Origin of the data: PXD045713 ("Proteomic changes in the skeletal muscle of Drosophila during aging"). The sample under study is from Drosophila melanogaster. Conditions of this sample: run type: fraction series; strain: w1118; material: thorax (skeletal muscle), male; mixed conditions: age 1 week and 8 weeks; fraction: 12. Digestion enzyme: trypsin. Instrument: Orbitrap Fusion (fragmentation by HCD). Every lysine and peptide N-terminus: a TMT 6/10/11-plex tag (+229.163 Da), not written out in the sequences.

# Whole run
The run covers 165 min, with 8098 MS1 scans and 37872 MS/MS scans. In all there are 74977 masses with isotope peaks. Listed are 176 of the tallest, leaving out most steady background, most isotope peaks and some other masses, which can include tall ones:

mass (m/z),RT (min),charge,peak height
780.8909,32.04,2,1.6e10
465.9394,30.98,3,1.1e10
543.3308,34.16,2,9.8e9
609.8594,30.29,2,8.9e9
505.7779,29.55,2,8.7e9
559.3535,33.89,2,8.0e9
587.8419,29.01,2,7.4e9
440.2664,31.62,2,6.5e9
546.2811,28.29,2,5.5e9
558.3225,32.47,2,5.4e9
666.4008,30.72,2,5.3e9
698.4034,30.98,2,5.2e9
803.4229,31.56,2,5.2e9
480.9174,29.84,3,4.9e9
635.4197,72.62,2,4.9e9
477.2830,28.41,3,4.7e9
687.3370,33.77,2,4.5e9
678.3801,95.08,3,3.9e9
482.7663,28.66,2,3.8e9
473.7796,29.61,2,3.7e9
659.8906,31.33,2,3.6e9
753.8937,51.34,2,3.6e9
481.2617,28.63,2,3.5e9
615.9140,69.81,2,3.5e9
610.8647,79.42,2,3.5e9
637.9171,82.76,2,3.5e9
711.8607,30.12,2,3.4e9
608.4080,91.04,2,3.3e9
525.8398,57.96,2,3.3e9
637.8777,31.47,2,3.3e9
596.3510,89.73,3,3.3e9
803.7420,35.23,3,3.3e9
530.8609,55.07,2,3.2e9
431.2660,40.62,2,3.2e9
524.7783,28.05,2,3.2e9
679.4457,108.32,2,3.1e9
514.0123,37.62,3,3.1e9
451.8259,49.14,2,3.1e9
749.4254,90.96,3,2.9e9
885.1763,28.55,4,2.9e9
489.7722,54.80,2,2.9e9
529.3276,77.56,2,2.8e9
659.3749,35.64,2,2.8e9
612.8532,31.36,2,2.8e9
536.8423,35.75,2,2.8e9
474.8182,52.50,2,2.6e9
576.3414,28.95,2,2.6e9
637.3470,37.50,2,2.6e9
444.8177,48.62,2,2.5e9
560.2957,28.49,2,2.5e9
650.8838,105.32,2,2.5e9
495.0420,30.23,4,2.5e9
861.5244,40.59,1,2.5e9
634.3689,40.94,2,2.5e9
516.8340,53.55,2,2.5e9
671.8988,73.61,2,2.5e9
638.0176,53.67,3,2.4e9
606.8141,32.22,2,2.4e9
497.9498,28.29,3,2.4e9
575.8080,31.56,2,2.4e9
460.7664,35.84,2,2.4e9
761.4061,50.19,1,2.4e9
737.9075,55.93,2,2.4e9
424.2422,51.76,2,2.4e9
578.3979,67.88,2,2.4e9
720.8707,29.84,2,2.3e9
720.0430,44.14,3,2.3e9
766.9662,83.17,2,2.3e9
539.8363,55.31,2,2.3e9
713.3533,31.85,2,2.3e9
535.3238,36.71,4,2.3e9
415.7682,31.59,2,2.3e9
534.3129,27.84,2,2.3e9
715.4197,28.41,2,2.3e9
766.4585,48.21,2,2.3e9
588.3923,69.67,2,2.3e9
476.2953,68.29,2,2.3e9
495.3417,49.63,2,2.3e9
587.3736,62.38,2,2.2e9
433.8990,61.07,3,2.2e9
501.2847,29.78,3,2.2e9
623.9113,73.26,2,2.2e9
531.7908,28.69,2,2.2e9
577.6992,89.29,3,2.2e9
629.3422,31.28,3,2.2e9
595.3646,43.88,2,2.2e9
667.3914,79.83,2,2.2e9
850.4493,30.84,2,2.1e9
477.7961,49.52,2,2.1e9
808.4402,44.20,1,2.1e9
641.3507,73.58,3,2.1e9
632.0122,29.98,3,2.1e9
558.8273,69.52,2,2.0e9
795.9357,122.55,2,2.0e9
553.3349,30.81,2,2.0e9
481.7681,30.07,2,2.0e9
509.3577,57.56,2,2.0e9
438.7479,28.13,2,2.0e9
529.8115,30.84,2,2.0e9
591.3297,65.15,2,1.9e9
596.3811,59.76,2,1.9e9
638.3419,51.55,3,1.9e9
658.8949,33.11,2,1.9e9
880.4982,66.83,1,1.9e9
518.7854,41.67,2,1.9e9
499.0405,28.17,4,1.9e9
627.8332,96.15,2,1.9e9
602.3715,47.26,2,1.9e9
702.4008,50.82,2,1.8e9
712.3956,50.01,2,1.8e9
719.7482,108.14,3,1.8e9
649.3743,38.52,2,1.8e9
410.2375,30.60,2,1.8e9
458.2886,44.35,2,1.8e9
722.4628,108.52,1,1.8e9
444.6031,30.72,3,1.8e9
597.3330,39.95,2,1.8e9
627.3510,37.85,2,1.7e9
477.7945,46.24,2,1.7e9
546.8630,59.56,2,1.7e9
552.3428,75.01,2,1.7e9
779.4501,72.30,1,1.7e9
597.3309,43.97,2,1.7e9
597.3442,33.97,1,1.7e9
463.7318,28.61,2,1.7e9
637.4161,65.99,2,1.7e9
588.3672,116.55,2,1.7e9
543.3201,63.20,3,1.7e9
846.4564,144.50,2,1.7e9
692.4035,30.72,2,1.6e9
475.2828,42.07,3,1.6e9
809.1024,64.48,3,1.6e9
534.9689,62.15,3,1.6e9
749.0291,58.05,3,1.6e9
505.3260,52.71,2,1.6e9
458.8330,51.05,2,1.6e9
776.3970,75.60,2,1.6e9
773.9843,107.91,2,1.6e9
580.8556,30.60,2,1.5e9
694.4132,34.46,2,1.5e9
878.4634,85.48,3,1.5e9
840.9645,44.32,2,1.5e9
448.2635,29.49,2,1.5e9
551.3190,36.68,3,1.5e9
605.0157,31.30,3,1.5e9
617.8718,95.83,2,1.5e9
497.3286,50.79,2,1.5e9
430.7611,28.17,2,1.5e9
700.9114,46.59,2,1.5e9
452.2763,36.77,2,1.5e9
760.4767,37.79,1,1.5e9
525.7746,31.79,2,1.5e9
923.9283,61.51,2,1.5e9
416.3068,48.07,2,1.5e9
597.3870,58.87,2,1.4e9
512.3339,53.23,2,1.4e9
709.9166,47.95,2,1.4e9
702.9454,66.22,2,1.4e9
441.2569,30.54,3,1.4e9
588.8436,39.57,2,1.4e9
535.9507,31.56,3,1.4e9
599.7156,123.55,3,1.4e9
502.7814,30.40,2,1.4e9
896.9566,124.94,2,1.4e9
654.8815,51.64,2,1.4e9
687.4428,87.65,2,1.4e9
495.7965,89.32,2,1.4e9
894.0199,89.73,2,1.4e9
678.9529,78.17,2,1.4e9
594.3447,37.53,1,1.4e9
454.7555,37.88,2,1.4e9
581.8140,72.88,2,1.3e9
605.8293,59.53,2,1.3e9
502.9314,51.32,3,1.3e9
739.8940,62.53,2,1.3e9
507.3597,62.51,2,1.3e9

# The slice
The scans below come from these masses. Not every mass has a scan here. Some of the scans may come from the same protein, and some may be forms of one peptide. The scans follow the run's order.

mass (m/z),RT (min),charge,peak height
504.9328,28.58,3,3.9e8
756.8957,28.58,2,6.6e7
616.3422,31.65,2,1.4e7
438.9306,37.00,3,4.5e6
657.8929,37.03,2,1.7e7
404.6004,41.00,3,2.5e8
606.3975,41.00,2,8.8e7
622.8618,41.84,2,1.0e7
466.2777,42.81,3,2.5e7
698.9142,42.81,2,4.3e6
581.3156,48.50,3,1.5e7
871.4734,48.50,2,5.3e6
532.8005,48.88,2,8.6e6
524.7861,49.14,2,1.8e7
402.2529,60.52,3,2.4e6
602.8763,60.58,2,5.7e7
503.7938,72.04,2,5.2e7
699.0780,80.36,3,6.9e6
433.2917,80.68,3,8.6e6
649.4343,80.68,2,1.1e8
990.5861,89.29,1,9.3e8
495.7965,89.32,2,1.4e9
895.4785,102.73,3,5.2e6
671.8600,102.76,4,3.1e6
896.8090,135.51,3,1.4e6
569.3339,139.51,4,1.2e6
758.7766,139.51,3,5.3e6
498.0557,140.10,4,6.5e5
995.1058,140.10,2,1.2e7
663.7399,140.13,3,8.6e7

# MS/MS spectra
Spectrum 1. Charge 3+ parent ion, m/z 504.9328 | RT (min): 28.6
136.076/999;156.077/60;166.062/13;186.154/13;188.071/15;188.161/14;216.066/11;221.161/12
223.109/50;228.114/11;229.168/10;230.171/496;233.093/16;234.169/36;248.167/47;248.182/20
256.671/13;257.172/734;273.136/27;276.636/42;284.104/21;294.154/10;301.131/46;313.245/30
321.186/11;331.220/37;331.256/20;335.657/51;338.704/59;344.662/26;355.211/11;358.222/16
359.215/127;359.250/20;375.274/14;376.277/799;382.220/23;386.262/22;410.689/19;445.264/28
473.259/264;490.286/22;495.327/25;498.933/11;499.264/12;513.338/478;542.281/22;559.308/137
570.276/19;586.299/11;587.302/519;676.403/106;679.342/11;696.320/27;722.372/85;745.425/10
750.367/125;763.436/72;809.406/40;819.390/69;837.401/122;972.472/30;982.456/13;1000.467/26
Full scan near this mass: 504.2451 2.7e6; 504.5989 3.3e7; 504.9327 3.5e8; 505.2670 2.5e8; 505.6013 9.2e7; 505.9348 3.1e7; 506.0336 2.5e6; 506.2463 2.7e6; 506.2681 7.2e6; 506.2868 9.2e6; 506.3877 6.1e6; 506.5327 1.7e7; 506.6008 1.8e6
Ions assigned: 376.277 = y_1; 513.338 = y_2; 257.172 = y_2^2+; 676.403 = y_3; 338.704 = y_3^2+; 763.436 = y_4; 382.220 = y_4^2+; 359.215 = b_1; 473.259 = b_2; 587.302 = b_3; 750.367 = b_4; 837.401 = b_5; 1000.467 = b_6; 359.250 = y_1-17; 495.327 = y_2-18; 745.425 = y_4-18; 570.276 = b_3-17; 819.390 = b_5-18; 982.456 = b_6-18; 331.220 = a_1; 445.264 = a_2; 559.308 = a_3; 722.372 = a_4; 809.406 = a_5; 972.472 = a_6; 498.933 = precursor-18^3+; 499.264 = precursor-17^3+; 273.136 = int YH-28; 301.131 = int YH; 136.076 = Y immonium; 230.171 = tag ion
Proposed peptide: ENNYSYHK
ID confidence: 0.99
Protein: Sodium/potassium-transporting ATPase subunit beta-2 (nrv2, Q24048)

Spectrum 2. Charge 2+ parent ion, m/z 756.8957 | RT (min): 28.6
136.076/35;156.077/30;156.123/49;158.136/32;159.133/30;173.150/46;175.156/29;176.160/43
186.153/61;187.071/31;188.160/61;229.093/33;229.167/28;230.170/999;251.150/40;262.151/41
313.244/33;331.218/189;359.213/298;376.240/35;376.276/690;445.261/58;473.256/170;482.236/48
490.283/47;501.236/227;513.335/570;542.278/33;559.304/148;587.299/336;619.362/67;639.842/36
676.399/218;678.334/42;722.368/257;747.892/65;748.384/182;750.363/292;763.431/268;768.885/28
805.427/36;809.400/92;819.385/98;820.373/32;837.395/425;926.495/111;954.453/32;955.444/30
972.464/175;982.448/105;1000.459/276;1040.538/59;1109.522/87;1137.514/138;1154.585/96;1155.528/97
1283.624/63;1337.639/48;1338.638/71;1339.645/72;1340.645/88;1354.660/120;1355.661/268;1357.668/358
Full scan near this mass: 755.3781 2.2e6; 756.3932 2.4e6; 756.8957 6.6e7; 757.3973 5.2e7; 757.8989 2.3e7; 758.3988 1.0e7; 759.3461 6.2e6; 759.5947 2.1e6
Same neutral mass as scan 1, at another charge and at about the same time. Recurring here: that scan's b_3, b_4, b_5, b_6, y_1, y_2, y_3 and y_4.
Ions assigned: 376.276 = y_1; 513.335 = y_2; 676.399 = y_3; 763.431 = y_4; 926.495 = y_5; 1040.538 = y_6; 1154.585 = y_7; 359.213 = b_1; 473.256 = b_2; 587.299 = b_3; 750.363 = b_4; 837.395 = b_5; 1000.459 = b_6; 1137.514 = b_7; 819.385 = b_5-18; 820.373 = b_5-17; 982.448 = b_6-18; 331.218 = a_1; 445.261 = a_2; 559.304 = a_3; 722.368 = a_4; 809.400 = a_5; 972.464 = a_6; 1109.522 = a_7; 747.892 = precursor-18^2+; 748.384 = precursor-17^2+; 229.093 = int NN; 136.076 = Y immonium; 230.170 = tag ion
Proposed peptide: ENNYSYHK
ID confidence: 0.99
Protein: Sodium/potassium-transporting ATPase subunit beta-2 (nrv2, Q24048)

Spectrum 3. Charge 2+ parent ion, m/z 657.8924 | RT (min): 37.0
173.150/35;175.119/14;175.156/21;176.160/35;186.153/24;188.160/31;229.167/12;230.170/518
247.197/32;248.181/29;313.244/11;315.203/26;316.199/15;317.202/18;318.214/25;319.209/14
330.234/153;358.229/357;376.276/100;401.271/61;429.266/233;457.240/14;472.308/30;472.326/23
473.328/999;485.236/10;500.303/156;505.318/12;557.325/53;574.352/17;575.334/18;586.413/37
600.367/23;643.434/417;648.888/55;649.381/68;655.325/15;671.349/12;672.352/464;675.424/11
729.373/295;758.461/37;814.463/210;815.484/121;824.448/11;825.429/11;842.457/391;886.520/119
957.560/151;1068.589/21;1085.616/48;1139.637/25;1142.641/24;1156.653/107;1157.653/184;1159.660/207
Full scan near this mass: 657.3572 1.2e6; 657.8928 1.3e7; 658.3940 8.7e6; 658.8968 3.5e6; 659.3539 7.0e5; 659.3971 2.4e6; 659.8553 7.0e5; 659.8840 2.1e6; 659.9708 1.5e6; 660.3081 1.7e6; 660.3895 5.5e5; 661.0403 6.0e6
Ions assigned: 376.276 = y_1; 473.328 = y_2; 586.413 = y_3; 643.434 = y_4; 758.461 = y_5; 815.484 = y_6; 886.520 = y_7; 957.560 = y_8; 358.229 = b_1; 429.266 = b_2; 500.303 = b_3; 557.325 = b_4; 672.352 = b_5; 729.373 = b_6; 842.457 = b_7; 655.325 = b_5-17; 824.448 = b_7-18; 825.429 = b_7-17; 330.234 = a_1; 401.271 = a_2; 472.308 = a_3; 814.463 = a_7; 648.888 = precursor-18^2+; 649.381 = precursor-17^2+; 230.170 = tag ion
Proposed peptide: QAAGDGLPK
ID confidence: 0.99
Protein: GH16255p (jeb, Q95NU8)

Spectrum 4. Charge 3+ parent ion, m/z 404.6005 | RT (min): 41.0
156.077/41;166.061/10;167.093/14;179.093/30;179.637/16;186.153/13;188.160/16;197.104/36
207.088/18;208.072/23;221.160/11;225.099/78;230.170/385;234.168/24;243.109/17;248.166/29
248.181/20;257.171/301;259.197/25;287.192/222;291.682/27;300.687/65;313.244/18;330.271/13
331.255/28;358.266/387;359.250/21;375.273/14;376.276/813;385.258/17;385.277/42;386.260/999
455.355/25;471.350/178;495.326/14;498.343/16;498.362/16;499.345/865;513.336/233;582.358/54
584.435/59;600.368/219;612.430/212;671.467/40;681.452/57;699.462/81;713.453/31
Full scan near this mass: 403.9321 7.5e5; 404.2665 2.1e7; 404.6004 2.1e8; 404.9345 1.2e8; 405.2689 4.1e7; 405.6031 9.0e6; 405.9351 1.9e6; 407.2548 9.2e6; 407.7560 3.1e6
Ions assigned: 376.276 = y_1; 513.336 = y_2; 257.171 = y_2^2+; 600.368 = y_3; 300.687 = y_3^2+; 713.453 = y_4; 287.192 = b_1; 386.260 = b_2; 499.345 = b_3; 612.430 = b_4; 699.462 = b_5; 359.250 = y_1-17; 495.326 = y_2-18; 582.358 = y_3-18; 291.682 = y_3-18^2+; 681.452 = b_5-18; 259.197 = a_1; 358.266 = a_2; 471.350 = a_3; 584.435 = a_4; 671.467 = a_5; 197.104 = int SH-28; 207.088 = int SH-18; 225.099 = int SH; 230.170 = tag ion
Proposed peptide: GVLLSHK
ID confidence: 0.99
Protein: long-chain-fatty-acid--CoA ligase (Acsl, A0A0B4KFE4)

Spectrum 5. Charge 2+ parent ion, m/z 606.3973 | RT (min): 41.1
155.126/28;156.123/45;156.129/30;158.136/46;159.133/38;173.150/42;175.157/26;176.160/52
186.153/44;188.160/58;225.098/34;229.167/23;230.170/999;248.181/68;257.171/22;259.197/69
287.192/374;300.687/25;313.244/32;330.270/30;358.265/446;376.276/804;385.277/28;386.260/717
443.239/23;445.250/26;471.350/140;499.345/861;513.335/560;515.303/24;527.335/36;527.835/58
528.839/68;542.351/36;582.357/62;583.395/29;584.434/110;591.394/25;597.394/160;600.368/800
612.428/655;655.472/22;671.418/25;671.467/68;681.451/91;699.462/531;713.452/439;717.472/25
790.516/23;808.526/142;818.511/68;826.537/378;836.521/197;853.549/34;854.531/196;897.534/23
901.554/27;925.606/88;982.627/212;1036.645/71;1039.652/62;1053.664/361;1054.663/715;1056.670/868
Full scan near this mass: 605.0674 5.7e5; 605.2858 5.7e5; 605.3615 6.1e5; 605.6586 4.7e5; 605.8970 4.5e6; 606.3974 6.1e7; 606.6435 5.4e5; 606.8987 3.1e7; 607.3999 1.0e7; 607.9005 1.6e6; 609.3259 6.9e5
The same neutral mass as scan 4, at another charge and at about the same time. The peaks in common include scan 4's b_2, b_3, b_4, b_5, y_1, y_2, y_3 and y_4.
Ions assigned: 376.276 = y_1; 513.335 = y_2; 600.368 = y_3; 713.452 = y_4; 826.537 = y_5; 925.606 = y_6; 287.192 = b_1; 386.260 = b_2; 499.345 = b_3; 612.428 = b_4; 699.462 = b_5; 836.521 = b_6; 582.357 = y_3-18; 808.526 = y_5-18; 681.451 = b_5-18; 818.511 = b_6-18; 259.197 = a_1; 358.265 = a_2; 471.350 = a_3; 584.434 = a_4; 671.467 = a_5; 597.394 = precursor-18^2+; 225.098 = int SH; 230.170 = tag ion
Proposed peptide: GVLLSHK
ID confidence: 0.99
Protein: long-chain-fatty-acid--CoA ligase (Acsl, A0A0B4KFE4)

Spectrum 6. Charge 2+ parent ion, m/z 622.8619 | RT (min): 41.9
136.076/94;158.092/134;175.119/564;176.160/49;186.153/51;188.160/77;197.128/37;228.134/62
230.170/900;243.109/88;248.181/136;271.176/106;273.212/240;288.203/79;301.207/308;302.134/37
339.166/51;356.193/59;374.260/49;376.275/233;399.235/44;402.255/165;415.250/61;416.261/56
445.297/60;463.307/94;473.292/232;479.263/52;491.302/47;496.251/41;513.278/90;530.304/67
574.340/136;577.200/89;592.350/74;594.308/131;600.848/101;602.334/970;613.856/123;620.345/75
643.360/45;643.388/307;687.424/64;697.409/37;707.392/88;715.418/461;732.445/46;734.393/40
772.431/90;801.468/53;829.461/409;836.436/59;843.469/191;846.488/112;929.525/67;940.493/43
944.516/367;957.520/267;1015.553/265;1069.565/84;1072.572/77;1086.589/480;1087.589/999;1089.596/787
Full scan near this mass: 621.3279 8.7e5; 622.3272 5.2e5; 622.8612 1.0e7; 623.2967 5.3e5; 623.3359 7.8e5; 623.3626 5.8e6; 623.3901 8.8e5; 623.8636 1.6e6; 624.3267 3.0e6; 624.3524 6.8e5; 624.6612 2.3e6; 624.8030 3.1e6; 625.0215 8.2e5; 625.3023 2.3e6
Ions assigned: 175.119 = y_1; 288.203 = y_2; 416.261 = y_3; 530.304 = y_4; 643.388 = y_5; 772.431 = y_6; 843.469 = y_7; 944.516 = y_8; 301.207 = b_1; 402.255 = b_2; 473.292 = b_3; 602.334 = b_4; 715.418 = b_5; 829.461 = b_6; 957.520 = b_7; 158.092 = y_1-17; 271.176 = y_2-17; 399.235 = y_3-17; 513.278 = y_4-17; 697.409 = b_5-18; 940.493 = b_7-17; 273.212 = a_1; 374.260 = a_2; 445.297 = a_3; 574.340 = a_4; 687.424 = a_5; 801.468 = a_6; 929.525 = a_7; 613.856 = precursor-18^2+; 228.134 = int LN; 243.109 = int NQ; 302.134 = int TAE; 356.193 = int LNQ; 230.170 = tag ion
Proposed peptide: ATAELNQLR
ID confidence: 0.99
Protein: GM14169p (Mad1, Q95S25)
Another precursor seems to contribute: YSNIETSSYESK, 3+, precursor 622.66. Ions: 376.275 = y_1; 463.307 = y_2; 592.350 = y_3; 594.308 = b_3; 707.392 = b_4; 836.436 = b_5

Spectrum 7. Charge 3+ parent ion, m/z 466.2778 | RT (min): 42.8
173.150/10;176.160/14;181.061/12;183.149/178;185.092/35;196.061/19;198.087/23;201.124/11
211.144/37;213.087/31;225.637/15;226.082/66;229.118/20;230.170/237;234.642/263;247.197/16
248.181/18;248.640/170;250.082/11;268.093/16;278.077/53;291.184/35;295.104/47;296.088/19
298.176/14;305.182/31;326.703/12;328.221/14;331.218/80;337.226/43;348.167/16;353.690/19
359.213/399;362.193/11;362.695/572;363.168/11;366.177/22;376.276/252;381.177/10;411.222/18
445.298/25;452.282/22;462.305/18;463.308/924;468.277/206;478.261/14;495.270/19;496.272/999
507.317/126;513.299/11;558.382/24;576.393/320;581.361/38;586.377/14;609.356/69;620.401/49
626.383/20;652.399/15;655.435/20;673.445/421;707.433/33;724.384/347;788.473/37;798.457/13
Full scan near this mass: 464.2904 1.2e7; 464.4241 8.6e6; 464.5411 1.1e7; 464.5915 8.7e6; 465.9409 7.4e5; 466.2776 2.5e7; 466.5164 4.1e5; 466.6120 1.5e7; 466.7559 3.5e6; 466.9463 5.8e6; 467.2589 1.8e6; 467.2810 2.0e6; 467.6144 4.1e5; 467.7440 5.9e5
Ions assigned: 376.276 = y_1; 463.308 = y_2; 576.393 = y_3; 673.445 = y_4; 337.226 = y_4^2+; 788.473 = y_5; 359.213 = b_1; 496.272 = b_2; 248.640 = b_2^2+; 609.356 = b_3; 305.182 = b_3^2+; 724.384 = b_4; 362.695 = b_4^2+; 411.222 = b_5^2+; 445.298 = y_2-18; 558.382 = y_3-18; 655.435 = y_4-18; 328.221 = y_4-18^2+; 478.261 = b_2-18; 353.690 = b_4-18^2+; 331.218 = a_1; 468.277 = a_2; 581.361 = a_3; 183.149 = int PL-28; 185.092 = int DP-28; 201.124 = int LS; 211.144 = int PL; 213.087 = int DP; 229.118 = int ID; 298.176 = int PLS; 366.177 = int HID; 230.170 = tag ion
Proposed peptide: EHIDPLSK
ID confidence: 0.99
Protein: DENN domain-containing protein Crag (Crag, Q9W3D3)

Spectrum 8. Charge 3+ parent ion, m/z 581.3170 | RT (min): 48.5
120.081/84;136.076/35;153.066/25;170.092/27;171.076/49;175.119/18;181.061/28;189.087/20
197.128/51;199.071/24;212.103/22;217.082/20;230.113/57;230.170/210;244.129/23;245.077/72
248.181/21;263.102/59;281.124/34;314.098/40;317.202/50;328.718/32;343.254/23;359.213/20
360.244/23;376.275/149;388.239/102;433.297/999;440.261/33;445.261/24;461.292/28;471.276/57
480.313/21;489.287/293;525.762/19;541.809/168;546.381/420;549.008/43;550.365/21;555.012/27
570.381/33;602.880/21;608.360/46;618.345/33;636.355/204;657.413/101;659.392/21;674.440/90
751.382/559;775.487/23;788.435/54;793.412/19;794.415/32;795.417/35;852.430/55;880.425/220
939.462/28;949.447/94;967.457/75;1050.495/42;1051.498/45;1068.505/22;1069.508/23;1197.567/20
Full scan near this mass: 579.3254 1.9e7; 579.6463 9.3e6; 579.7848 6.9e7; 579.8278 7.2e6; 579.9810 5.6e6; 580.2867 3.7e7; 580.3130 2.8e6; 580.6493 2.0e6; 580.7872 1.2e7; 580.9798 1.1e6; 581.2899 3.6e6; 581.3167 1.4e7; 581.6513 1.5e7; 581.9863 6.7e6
Ions assigned: 376.275 = y_1; 433.297 = y_2; 546.381 = y_3; 674.440 = y_4; 775.487 = y_5; 317.202 = b_1; 388.239 = b_2; 489.287 = b_3; 636.355 = b_4; 751.382 = b_5; 880.425 = b_6; 967.457 = b_7; 1068.505 = b_8; 657.413 = y_4-17; 471.276 = b_3-18; 618.345 = b_4-18; 949.447 = b_7-18; 1050.495 = b_8-18; 360.244 = a_2; 461.292 = a_3; 608.360 = a_4; 852.430 = a_6; 939.462 = a_7; 171.076 = int ST-18; 189.087 = int ST; 199.071 = int ES-18; 212.103 = int TQ-18; 217.082 = int ES; 230.113 = int TQ; 245.077 = int DE; 263.102 = int FD; 120.081 = F immonium; 230.170 = tag ion; 1051.498 = b_8-18 isotope; 1069.508 = b_8 isotope
Proposed peptide: SATFDESTQIGK
ID confidence: 0.99
Protein: DENN domain-containing protein Crag (Crag, Q9W3D3)

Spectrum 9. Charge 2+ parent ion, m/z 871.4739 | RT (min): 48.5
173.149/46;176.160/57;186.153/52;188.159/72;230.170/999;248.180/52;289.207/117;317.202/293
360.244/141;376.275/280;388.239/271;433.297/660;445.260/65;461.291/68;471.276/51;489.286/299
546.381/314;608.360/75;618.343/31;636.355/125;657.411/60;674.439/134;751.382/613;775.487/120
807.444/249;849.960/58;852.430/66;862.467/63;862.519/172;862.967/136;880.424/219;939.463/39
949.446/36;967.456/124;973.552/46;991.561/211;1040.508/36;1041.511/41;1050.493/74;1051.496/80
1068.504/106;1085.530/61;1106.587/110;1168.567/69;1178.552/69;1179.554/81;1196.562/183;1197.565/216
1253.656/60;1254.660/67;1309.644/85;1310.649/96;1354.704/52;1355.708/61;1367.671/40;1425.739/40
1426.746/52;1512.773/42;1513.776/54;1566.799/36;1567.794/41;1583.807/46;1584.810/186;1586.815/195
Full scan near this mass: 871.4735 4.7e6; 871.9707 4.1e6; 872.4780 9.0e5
The same neutral mass as scan 8, at another charge and at about the same time. The peaks in common include that scan's b_6, b_7, b_8, y_1, y_2, y_3, y_4 and y_5.
Ions assigned: 376.275 = y_1; 433.297 = y_2; 546.381 = y_3; 674.439 = y_4; 775.487 = y_5; 862.519 = y_6; 991.561 = y_7; 1106.587 = y_8; 1253.656 = y_9; 1354.704 = y_10; 1425.739 = y_11; 317.202 = b_1; 388.239 = b_2; 489.286 = b_3; 636.355 = b_4; 751.382 = b_5; 880.424 = b_6; 967.456 = b_7; 1068.504 = b_8; 1196.562 = b_9; 1309.644 = b_10; 657.411 = y_4-17; 973.552 = y_7-18; 471.276 = b_3-18; 618.343 = b_4-18; 949.446 = b_7-18; 1050.493 = b_8-18; 1178.552 = b_9-18; 289.207 = a_1; 360.244 = a_2; 461.291 = a_3; 608.360 = a_4; 852.430 = a_6; 939.463 = a_7; 1040.508 = a_8; 1168.567 = a_9; 862.467 = precursor-18^2+; 230.170 = tag ion; 1041.511 = a_8 isotope; 1051.496 = b_8-18 isotope; 1179.554 = b_9-18 isotope; 1197.565 = b_9 isotope; 1254.660 = y_9 isotope; 1310.649 = b_10 isotope; 1355.708 = y_10 isotope; 1426.746 = y_11 isotope
Proposed peptide: SATFDESTQIGK
ID confidence: 0.99
Protein: DENN domain-containing protein Crag (Crag, Q9W3D3)

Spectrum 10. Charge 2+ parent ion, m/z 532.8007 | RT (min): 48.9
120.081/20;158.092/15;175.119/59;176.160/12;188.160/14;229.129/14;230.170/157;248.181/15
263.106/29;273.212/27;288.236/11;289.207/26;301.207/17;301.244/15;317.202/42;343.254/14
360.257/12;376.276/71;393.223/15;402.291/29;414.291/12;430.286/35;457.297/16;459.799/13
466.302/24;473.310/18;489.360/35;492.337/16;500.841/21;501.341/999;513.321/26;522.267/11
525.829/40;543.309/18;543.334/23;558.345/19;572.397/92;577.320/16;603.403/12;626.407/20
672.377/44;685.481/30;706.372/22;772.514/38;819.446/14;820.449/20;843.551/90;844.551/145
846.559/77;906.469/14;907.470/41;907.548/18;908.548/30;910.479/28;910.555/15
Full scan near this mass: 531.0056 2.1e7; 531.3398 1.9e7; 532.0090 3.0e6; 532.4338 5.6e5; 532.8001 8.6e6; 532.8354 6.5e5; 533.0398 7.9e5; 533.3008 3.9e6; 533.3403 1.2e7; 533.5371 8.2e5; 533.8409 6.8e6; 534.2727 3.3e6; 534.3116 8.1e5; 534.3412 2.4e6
Ions assigned: 175.119 = y_1; 393.223 = y_3; 522.267 = y_4; 301.207 = b_1; 414.291 = b_2; 543.334 = b_3; 672.377 = b_4; 819.446 = b_5; 158.092 = y_1-17; 229.129 = y_2-17; 273.212 = a_1; 120.081 = F immonium; 230.170 = tag ion
Proposed peptide: ALEEFAR
ID confidence: 0.90
Protein: SD10969p (IPIP, Q95R37)

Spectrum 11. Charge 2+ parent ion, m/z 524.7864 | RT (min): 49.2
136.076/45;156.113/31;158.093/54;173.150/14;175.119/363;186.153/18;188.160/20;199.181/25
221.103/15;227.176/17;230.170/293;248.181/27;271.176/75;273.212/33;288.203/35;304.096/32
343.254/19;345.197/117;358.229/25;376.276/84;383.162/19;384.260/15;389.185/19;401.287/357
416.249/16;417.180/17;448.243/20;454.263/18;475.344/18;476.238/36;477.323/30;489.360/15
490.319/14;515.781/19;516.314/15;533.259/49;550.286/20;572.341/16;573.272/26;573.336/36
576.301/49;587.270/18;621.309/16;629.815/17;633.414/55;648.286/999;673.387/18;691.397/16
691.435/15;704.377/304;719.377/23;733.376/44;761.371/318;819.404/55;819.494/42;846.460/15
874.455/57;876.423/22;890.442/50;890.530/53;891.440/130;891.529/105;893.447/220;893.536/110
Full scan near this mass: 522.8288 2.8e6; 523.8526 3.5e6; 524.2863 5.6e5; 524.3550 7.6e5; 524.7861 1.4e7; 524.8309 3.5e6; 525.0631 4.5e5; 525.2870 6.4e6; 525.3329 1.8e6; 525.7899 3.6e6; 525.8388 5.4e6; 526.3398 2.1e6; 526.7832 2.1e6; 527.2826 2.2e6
Ions assigned: 175.119 = y_1; 288.203 = y_2; 401.287 = y_3; 516.314 = y_4; 573.336 = y_5; 704.377 = y_6; 345.197 = b_1; 476.238 = b_2; 533.259 = b_3; 648.286 = b_4; 761.371 = b_5; 874.455 = b_6; 158.093 = y_1-17; 271.176 = y_2-17; 384.260 = y_3-17; 448.243 = a_2; 733.376 = a_5; 846.460 = a_6; 515.781 = precursor-18^2+; 199.181 = int II-28; 227.176 = int II; 304.096 = int MGD; 417.180 = int MGDI; 230.170 = tag ion
Proposed peptide: DMGDIIR
ID confidence: 0.99
Protein: Holocytochrome c-type synthase (Cchl, Q9VD55)

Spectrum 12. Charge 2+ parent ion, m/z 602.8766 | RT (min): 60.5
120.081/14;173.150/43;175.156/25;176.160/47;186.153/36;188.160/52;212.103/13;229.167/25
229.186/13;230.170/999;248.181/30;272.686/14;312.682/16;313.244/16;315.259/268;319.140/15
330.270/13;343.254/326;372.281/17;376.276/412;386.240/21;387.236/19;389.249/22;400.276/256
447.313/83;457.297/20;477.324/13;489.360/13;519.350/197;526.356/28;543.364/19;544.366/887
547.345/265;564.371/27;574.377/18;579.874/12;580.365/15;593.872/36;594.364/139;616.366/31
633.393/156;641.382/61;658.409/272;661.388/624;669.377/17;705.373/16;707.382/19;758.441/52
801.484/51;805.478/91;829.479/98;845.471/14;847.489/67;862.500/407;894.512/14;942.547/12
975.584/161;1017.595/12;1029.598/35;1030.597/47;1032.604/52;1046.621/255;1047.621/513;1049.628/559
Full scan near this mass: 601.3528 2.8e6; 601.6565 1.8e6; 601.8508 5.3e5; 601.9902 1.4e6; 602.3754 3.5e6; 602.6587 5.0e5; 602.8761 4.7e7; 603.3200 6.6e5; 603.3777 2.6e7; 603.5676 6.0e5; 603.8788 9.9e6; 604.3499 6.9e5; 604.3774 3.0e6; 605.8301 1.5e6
Ions assigned: 376.276 = y_1; 447.313 = y_2; 544.366 = y_3; 658.409 = y_4; 805.478 = y_5; 862.500 = y_6; 343.254 = b_1; 400.276 = b_2; 547.345 = b_3; 661.388 = b_4; 758.441 = b_5; 829.479 = b_6; 526.356 = y_3-18; 641.382 = y_4-17; 845.471 = y_6-17; 315.259 = a_1; 372.281 = a_2; 519.350 = a_3; 633.393 = a_4; 801.484 = a_6; 593.872 = precursor-18^2+; 594.364 = precursor-17^2+; 212.103 = int NP; 319.140 = int GFN; 120.081 = F immonium; 230.170 = tag ion
Proposed peptide: LGFNPAK
ID confidence: 0.99
Protein: Elongation factor 1 alpha-like factor (eRF3, P91944)

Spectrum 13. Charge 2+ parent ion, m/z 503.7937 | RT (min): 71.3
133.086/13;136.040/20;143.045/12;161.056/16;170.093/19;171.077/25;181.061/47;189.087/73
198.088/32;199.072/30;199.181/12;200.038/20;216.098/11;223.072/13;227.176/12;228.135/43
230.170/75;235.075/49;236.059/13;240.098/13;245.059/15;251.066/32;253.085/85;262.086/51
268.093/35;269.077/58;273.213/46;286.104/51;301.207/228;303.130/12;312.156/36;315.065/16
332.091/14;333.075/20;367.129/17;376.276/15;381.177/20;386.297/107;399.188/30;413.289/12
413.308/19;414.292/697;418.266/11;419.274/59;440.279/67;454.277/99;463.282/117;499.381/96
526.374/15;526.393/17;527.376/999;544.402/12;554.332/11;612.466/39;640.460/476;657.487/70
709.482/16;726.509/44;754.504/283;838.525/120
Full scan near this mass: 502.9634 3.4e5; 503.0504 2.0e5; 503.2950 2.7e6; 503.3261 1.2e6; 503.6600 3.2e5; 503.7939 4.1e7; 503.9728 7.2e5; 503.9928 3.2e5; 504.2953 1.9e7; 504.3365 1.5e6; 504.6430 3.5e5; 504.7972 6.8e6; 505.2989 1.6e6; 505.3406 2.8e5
Ions assigned: 253.085 = y_2; 367.129 = y_3; 301.207 = b_1; 414.292 = b_2; 527.376 = b_3; 640.460 = b_4; 754.504 = b_5; 189.087 = y_2-64; 235.075 = y_2-18; 303.130 = y_3-64; 273.213 = a_1; 386.297 = a_2; 499.381 = a_3; 612.466 = a_4; 726.509 = a_5; 199.181 = int II-28; 227.176 = int II; 228.135 = int LN; 262.086 = int NM(ox); 230.170 = tag ion
Proposed peptide: AIILNM(ox)S
ID confidence: 0.95
Protein: Isocitric dehydrogenase subunit beta (Idh3b, Q9VD58)

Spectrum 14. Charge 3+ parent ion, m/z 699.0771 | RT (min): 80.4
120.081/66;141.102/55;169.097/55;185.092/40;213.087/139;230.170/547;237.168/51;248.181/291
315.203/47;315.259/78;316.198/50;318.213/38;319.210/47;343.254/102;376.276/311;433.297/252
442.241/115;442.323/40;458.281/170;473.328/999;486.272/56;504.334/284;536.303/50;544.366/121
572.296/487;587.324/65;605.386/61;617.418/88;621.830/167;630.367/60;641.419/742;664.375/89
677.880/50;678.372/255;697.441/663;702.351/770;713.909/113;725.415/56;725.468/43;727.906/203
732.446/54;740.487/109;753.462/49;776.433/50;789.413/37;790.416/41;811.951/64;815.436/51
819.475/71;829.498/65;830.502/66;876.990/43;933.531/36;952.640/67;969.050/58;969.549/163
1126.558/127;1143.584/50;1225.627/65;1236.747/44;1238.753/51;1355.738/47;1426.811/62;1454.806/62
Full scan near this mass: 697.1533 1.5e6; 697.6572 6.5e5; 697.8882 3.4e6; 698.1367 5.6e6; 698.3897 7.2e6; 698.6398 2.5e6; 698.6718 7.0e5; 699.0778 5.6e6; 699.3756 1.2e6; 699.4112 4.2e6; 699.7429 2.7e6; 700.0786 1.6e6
Ions assigned: 376.276 = y_1; 473.328 = y_2; 237.168 = y_2^2+; 544.366 = y_3; 641.419 = y_4; 740.487 = y_5; 952.640 = y_7; 697.441 = y_11^2+; 819.475 = y_13^2+; 876.990 = y_14^2+; 343.254 = b_1; 458.281 = b_2; 587.324 = b_3; 702.351 = b_4; 815.436 = b_5; 486.272 = b_6^2+; 1143.584 = b_8; 572.296 = b_8^2+; 621.830 = b_9^2+; 1355.738 = b_10; 678.372 = b_10^2+; 1454.806 = b_11; 727.906 = b_11^2+; 776.433 = b_12^2+; 811.951 = b_13^2+; 1126.558 = b_8-17; 1225.627 = b_9-17; 315.259 = a_1; 1426.811 = a_11; 141.102 = int PA-28; 169.097 = int PA; 442.241 = int DLRG; 230.170 = tag ion
Proposed peptide: IDEDLRGDVIVPAPK
ID confidence: 0.99
Protein: Calcium-dependent secretion activator (Cadps, Q9NHE5)

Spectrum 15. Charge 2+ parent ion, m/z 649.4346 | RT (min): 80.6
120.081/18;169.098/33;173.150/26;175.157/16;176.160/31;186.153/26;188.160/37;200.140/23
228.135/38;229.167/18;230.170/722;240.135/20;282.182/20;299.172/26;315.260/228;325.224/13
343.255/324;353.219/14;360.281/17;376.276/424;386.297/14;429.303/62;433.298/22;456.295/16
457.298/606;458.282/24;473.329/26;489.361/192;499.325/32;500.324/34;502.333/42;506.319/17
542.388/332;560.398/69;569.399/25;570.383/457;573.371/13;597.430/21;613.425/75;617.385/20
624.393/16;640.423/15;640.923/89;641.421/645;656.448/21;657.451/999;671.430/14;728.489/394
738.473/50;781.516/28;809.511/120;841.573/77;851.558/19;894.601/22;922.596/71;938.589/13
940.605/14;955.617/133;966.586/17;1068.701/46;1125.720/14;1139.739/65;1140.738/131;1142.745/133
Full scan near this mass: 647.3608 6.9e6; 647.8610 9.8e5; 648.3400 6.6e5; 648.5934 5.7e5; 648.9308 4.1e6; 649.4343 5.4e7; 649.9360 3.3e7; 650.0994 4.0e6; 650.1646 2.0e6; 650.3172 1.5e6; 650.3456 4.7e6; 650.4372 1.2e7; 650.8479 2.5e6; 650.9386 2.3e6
Ions assigned: 376.276 = y_1; 489.361 = y_2; 560.398 = y_3; 657.451 = y_4; 728.489 = y_5; 841.573 = y_6; 955.617 = y_7; 343.255 = b_1; 457.298 = b_2; 570.383 = b_3; 641.421 = b_4; 738.473 = b_5; 809.511 = b_6; 922.596 = b_7; 938.589 = y_7-17; 624.393 = b_4-17; 315.260 = a_1; 429.303 = a_2; 542.388 = a_3; 613.425 = a_4; 781.516 = a_6; 894.601 = a_7; 640.923 = precursor-17^2+; 169.098 = int AP; 200.140 = int NI-28; 228.135 = int NI; 240.135 = int APA; 282.182 = int IAP; 299.172 = int NIA; 353.219 = int IAPA; 230.170 = tag ion
Proposed peptide: LNIAPAIK
ID confidence: 0.99
Protein: Protein boule (bol, Q24207)

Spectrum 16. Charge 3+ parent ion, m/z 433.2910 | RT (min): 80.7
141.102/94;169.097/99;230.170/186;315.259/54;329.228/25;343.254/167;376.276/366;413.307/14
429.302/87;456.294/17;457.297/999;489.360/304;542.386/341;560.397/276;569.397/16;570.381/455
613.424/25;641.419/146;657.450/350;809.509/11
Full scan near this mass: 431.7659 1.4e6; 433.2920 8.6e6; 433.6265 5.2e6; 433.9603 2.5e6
Same neutral mass as scan 15, in a different charge state and at about the same time. The peaks in common include scan 15's b_2, b_3, b_4, b_6, y_1, y_2, y_3 and y_4.
Ions assigned: 376.276 = y_1; 489.360 = y_2; 560.397 = y_3; 657.450 = y_4; 329.228 = y_4^2+; 343.254 = b_1; 457.297 = b_2; 570.381 = b_3; 641.419 = b_4; 809.509 = b_6; 315.259 = a_1; 429.302 = a_2; 542.386 = a_3; 613.424 = a_4; 141.102 = int AP-28; 169.097 = int AP; 230.170 = tag ion
Proposed peptide: LNIAPAIK
ID confidence: 0.99
Protein: Protein boule (bol, Q24207)

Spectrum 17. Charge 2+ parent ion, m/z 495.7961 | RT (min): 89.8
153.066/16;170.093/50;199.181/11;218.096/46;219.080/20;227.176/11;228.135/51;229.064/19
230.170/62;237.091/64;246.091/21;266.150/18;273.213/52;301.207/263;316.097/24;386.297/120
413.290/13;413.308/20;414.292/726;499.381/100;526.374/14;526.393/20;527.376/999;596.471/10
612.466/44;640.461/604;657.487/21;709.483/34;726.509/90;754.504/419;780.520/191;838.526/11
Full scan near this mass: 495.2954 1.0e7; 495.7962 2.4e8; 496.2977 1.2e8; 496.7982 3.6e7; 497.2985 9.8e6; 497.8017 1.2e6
Compared with scan 13, the neutral mass is about 16.00 Da lighter. Shared peaks include that scan's b_1, b_2, b_3, b_4 and b_5. Moved by the same mass: scan 13's y_2 to 237.091.
Ions assigned: 237.091 = y_2; 301.207 = b_1; 414.292 = b_2; 527.376 = b_3; 640.461 = b_4; 754.504 = b_5; 219.080 = y_2-18; 273.213 = a_1; 386.297 = a_2; 499.381 = a_3; 612.466 = a_4; 726.509 = a_5; 199.181 = int II-28; 218.096 = int NM-28; 227.176 = int II; 228.135 = int LN; 246.091 = int NM; 230.170 = tag ion
Proposed peptide: AIILNMS
ID confidence: 0.98
Protein: Isocitric dehydrogenase subunit beta (Idh3b, Q9VD58)

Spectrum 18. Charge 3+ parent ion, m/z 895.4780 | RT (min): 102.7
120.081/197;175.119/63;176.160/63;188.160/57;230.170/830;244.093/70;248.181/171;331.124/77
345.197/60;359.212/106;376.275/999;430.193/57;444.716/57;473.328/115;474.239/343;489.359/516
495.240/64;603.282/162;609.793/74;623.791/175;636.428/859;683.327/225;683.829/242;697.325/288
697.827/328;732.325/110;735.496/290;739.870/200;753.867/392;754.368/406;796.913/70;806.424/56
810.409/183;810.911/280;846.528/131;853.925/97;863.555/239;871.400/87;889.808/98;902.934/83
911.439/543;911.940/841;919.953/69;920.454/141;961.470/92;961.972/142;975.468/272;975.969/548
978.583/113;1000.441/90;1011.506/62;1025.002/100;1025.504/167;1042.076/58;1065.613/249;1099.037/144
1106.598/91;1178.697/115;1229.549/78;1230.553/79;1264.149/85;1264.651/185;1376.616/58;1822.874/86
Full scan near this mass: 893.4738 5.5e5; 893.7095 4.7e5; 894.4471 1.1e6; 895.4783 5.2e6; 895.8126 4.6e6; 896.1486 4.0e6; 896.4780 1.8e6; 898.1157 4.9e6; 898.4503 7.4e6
Ions assigned: 376.275 = y_1; 489.359 = y_2; 636.428 = y_3; 735.496 = y_4; 863.555 = y_5; 978.583 = y_6; 1065.613 = y_7; 1178.697 = y_8; 359.212 = b_1; 474.239 = b_2; 603.282 = b_3; 732.325 = b_4; 444.716 = b_5^2+; 623.791 = b_8^2+; 697.325 = b_9^2+; 753.867 = b_10^2+; 810.409 = b_11^2+; 853.925 = b_12^2+; 911.439 = b_13^2+; 975.468 = b_14^2+; 1025.002 = b_15^2+; 846.528 = y_5-17; 871.400 = b_5-17; 1000.441 = b_6-17; 1229.549 = b_8-17; 1376.616 = b_9-17; 889.808 = precursor-17^3+; 244.093 = int DQ; 331.124 = int SDQ; 430.193 = int SDQV; 120.081 = F immonium; 230.170 = tag ion; 697.827 = b_9^2+ isotope; 754.368 = b_10^2+ isotope; 810.911 = b_11^2+ isotope; 911.940 = b_13^2+ isotope; 975.969 = b_14^2+ isotope; 1025.504 = b_15^2+ isotope; 1230.553 = b_8-17 isotope
Proposed peptide: EDEERETQFLLSDQVFIK
ID confidence: 0.99
Protein: Prefoldin subunit 3 (mgr, Q9VGP6)

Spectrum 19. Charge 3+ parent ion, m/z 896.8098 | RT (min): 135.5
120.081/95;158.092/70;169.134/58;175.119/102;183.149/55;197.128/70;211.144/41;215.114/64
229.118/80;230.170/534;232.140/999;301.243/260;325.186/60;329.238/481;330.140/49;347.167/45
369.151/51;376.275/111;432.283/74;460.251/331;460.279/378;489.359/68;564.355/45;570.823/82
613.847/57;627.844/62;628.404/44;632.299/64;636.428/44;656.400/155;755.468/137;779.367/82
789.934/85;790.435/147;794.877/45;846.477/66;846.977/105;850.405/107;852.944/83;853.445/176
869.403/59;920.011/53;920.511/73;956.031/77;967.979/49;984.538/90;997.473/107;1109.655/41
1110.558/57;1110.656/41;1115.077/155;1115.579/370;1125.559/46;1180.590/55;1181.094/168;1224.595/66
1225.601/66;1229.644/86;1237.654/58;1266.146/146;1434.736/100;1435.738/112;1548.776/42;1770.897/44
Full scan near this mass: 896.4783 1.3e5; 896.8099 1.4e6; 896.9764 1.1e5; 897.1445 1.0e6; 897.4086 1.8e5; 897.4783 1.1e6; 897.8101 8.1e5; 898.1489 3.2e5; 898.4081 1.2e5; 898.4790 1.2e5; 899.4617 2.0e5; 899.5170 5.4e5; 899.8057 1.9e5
Ions assigned: 175.119 = y_1; 232.140 = y_2; 347.167 = y_3; 460.251 = y_4; 632.299 = y_6; 779.367 = y_7; 850.405 = y_8; 997.473 = y_9; 1110.558 = y_10; 1224.595 = y_11; 1434.736 = y_13; 1548.776 = y_14; 852.944 = y_15^2+; 1180.590 = y_22^2+; 329.238 = b_1; 460.279 = b_2; 656.400 = b_4; 755.468 = b_5; 984.538 = b_8; 570.823 = b_9^2+; 627.844 = b_10^2+; 789.934 = b_13^2+; 846.477 = b_14^2+; 920.011 = b_15^2+; 1115.077 = b_19^2+; 158.092 = y_1-17; 215.114 = y_2-17; 330.140 = y_3-17; 1237.654 = b_10-17; 301.243 = a_1; 432.283 = a_2; 628.404 = a_4; 169.134 = int PV-28; 183.149 = int PL-28; 197.128 = int PV; 211.144 = int PL; 229.118 = int DI; 325.186 = int NPL; 120.081 = F immonium; 230.170 = tag ion; 790.435 = b_13^2+ isotope; 846.977 = b_14^2+ isotope; 920.511 = b_15^2+ isotope; 1115.579 = b_19^2+ isotope; 1225.601 = y_11 isotope; 1435.738 = y_13 isotope
Proposed peptide: VMPVVGGDRNPLNLFAFGDIDGR
ID confidence: 0.99
Protein: RE33981p (anon-EST:Posey268, Q9W5T4)

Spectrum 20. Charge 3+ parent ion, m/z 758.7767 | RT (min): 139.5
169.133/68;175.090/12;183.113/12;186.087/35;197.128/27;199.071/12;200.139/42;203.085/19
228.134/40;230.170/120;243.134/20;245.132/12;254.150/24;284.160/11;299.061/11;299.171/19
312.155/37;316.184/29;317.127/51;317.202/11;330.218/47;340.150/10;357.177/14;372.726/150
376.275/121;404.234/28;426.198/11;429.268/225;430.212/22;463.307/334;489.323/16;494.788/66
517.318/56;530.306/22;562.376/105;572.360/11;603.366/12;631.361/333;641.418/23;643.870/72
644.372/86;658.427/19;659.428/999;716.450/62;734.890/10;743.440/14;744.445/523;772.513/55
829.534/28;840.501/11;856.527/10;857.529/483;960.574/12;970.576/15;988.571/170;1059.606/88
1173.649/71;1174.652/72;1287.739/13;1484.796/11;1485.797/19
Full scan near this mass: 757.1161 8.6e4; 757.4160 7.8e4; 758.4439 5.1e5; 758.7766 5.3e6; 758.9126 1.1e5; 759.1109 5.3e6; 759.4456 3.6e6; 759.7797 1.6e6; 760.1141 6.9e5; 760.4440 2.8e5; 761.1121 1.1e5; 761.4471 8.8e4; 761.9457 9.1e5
Ions assigned: 376.275 = y_1; 463.307 = y_2; 562.376 = y_3; 659.428 = y_4; 330.218 = y_4^2+; 772.513 = y_5; 317.202 = b_1; 404.234 = b_2; 517.318 = b_3; 631.361 = b_4; 744.445 = b_5; 857.529 = b_6; 988.571 = b_7; 1059.606 = b_8; 1173.649 = b_9; 641.418 = y_4-18; 840.501 = b_6-17; 1484.796 = b_12-18; 489.323 = a_3; 603.366 = a_4; 716.450 = a_5; 829.534 = a_6; 960.574 = a_7; 169.133 = int PV-28; 175.090 = int MA-28; 186.087 = int AN; 197.128 = int PV; 200.139 = int IN-28; 203.085 = int MA; 228.134 = int IN; 243.134 = int LE; 245.132 = int LM; 284.160 = int PVS; 299.171 = int ANL; 317.127 = int MAN; 357.177 = int NLE; 430.212 = int LMAN; 230.170 = tag ion; 1174.652 = b_9 isotope; 1485.797 = b_12-18 isotope
Proposed peptide: SSINLLMANLESLPVSK
ID confidence: 0.99
Protein: Calcium-dependent secretion activator (Cadps, Q9NHE5)

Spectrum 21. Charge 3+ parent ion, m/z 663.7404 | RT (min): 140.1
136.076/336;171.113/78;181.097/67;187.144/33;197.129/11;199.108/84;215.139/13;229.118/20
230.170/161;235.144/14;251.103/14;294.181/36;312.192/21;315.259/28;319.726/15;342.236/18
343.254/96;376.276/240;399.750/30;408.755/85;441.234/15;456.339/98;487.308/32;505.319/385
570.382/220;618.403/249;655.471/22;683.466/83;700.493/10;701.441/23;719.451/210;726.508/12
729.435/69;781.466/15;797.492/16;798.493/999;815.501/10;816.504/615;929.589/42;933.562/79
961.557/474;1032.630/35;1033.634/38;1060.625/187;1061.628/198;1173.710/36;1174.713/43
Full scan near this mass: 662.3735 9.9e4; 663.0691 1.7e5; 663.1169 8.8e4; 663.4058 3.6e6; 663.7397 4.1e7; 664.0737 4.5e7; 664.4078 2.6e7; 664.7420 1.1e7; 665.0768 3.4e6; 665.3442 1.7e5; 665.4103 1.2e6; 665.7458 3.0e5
Ions assigned: 376.276 = y_1; 505.319 = y_2; 618.403 = y_3; 719.451 = y_4; 816.504 = y_5; 408.755 = y_5^2+; 929.589 = y_6; 343.254 = b_1; 456.339 = b_2; 570.382 = b_3; 683.466 = b_4; 798.493 = b_5; 961.557 = b_6; 1060.625 = b_7; 1173.710 = b_8; 487.308 = y_2-18; 701.441 = y_4-18; 399.750 = y_5-18^2+; 781.466 = b_5-17; 315.259 = a_1; 655.471 = a_4; 933.562 = a_6; 1032.630 = a_7; 171.113 = int PT-28; 181.097 = int PT-18; 187.144 = int TI-28; 197.129 = int TI-18; 199.108 = int PT; 215.139 = int TI; 229.118 = int LD; 294.181 = int LPT-18; 312.192 = int LPT; 441.234 = int PTIE; 136.076 = Y immonium; 230.170 = tag ion; 1033.634 = a_7 isotope; 1061.628 = b_7 isotope; 1174.713 = b_8 isotope
Proposed peptide: LLNLDYVLPTIEK
ID confidence: 0.99
Protein: RE13429p (CG10634, Q8IGW2)

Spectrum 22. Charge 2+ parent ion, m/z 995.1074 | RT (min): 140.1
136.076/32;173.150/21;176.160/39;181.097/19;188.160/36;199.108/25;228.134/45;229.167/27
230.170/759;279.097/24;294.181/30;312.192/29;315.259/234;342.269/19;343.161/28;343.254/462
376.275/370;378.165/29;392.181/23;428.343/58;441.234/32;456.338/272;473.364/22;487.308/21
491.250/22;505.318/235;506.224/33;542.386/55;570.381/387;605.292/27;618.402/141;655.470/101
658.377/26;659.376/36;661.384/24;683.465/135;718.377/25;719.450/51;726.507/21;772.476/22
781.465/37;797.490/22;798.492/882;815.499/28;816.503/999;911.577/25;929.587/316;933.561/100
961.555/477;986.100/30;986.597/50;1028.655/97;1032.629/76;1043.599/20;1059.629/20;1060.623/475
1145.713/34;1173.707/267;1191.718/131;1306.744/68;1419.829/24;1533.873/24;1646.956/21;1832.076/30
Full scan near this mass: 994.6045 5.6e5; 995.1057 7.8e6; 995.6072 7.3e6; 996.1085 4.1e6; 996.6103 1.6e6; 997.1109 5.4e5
The same neutral mass as scan 21, in a different charge state and at about the same time. Recurring here: that scan's b_7, b_8, y_1, y_2, y_3, y_4, y_5 and y_6.
Ions assigned: 376.275 = y_1; 505.318 = y_2; 618.402 = y_3; 719.450 = y_4; 816.503 = y_5; 929.587 = y_6; 1028.655 = y_7; 1191.718 = y_8; 1306.744 = y_9; 1419.829 = y_10; 1533.873 = y_11; 1646.956 = y_12; 343.254 = b_1; 456.338 = b_2; 570.381 = b_3; 683.465 = b_4; 798.492 = b_5; 961.555 = b_6; 1060.623 = b_7; 1173.707 = b_8; 487.308 = y_2-18; 911.577 = y_6-18; 781.465 = b_5-17; 1043.599 = b_7-17; 315.259 = a_1; 428.343 = a_2; 542.386 = a_3; 655.470 = a_4; 933.561 = a_6; 1032.629 = a_7; 1145.713 = a_8; 986.100 = precursor-18^2+; 986.597 = precursor-17^2+; 181.097 = int PT-18; 199.108 = int PT; 228.134 = int LN; 279.097 = int DY; 294.181 = int LPT-18; 312.192 = int LPT; 343.161 = int NLD; 378.165 = int DYV; 392.181 = int LDY; 441.234 = int PTIE; 491.250 = int LDYV; 506.224 = int NLDY; 136.076 = Y immonium; 230.170 = tag ion
Proposed peptide: LLNLDYVLPTIEK
ID confidence: 0.99
Protein: RE13429p (CG10634, Q8IGW2)

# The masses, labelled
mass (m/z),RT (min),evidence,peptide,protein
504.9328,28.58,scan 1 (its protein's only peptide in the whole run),ENNYSYHK,nrv2 (rests on one peptide)
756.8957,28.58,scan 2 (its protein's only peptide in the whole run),ENNYSYHK,nrv2 (rests on one peptide)
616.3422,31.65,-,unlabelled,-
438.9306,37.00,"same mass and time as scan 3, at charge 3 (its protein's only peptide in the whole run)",QAAGDGLPK,jeb (rests on one peptide)
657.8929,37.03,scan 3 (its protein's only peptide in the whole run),QAAGDGLPK,jeb (rests on one peptide)
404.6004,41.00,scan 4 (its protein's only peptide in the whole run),GVLLSHK,Acsl (rests on one peptide)
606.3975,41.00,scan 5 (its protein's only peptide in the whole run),GVLLSHK,Acsl (rests on one peptide)
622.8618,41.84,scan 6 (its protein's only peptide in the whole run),ATAELNQLR,Mad1 (rests on one peptide)
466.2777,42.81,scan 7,EHIDPLSK,Crag
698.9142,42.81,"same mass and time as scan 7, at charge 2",EHIDPLSK,Crag
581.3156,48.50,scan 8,SATFDESTQIGK,Crag
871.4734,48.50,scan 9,SATFDESTQIGK,Crag
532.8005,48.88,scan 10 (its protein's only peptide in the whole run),ALEEFAR,IPIP (rests on one peptide)
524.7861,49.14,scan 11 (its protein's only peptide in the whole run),DMGDIIR,Cchl (rests on one peptide)
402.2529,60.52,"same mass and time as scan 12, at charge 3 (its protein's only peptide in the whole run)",LGFNPAK,eRF3 (rests on one peptide)
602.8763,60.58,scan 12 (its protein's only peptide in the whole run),LGFNPAK,eRF3 (rests on one peptide)
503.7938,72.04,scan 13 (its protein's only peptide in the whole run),AIILNM(ox)S,Idh3b (rests on one peptide)
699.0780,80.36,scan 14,IDEDLRGDVIVPAPK,Cadps
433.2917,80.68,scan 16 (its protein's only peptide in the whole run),LNIAPAIK,bol (rests on one peptide)
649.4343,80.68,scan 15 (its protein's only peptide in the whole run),LNIAPAIK,bol (rests on one peptide)
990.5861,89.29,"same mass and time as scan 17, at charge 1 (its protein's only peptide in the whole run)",AIILNMS,Idh3b (rests on one peptide)
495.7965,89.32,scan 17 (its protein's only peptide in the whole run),AIILNMS,Idh3b (rests on one peptide)
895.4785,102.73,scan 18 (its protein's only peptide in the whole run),EDEERETQFLLSDQVFIK,mgr (rests on one peptide)
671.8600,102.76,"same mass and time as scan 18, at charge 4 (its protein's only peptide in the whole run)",EDEERETQFLLSDQVFIK,mgr (rests on one peptide)
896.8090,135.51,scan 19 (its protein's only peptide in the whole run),VMPVVGGDRNPLNLFAFGDIDGR,anon-EST:Posey268 (rests on one peptide)
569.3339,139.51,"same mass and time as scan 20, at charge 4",SSINLLMANLESLPVSK,Cadps
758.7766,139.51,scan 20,SSINLLMANLESLPVSK,Cadps
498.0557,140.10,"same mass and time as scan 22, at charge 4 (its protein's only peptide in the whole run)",LLNLDYVLPTIEK,RE13429p (Q8IGW2) (rests on one peptide)
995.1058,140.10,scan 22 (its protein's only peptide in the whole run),LLNLDYVLPTIEK,RE13429p (Q8IGW2) (rests on one peptide)
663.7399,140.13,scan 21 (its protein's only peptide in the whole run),LLNLDYVLPTIEK,RE13429p (Q8IGW2) (rests on one peptide)

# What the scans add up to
- Scans 7, 8 and 9: 2 peptides of DENN domain-containing protein Crag (Crag, Q9W3D3). These scans cover residues 1137-1148 and 1508-1515 of its 1671 residues.
- Scans 14 and 20: 2 peptides of Calcium-dependent secretion activator (Cadps, Q9NHE5). These scans cover residues 396-412 and 909-923 of its 1447 residues.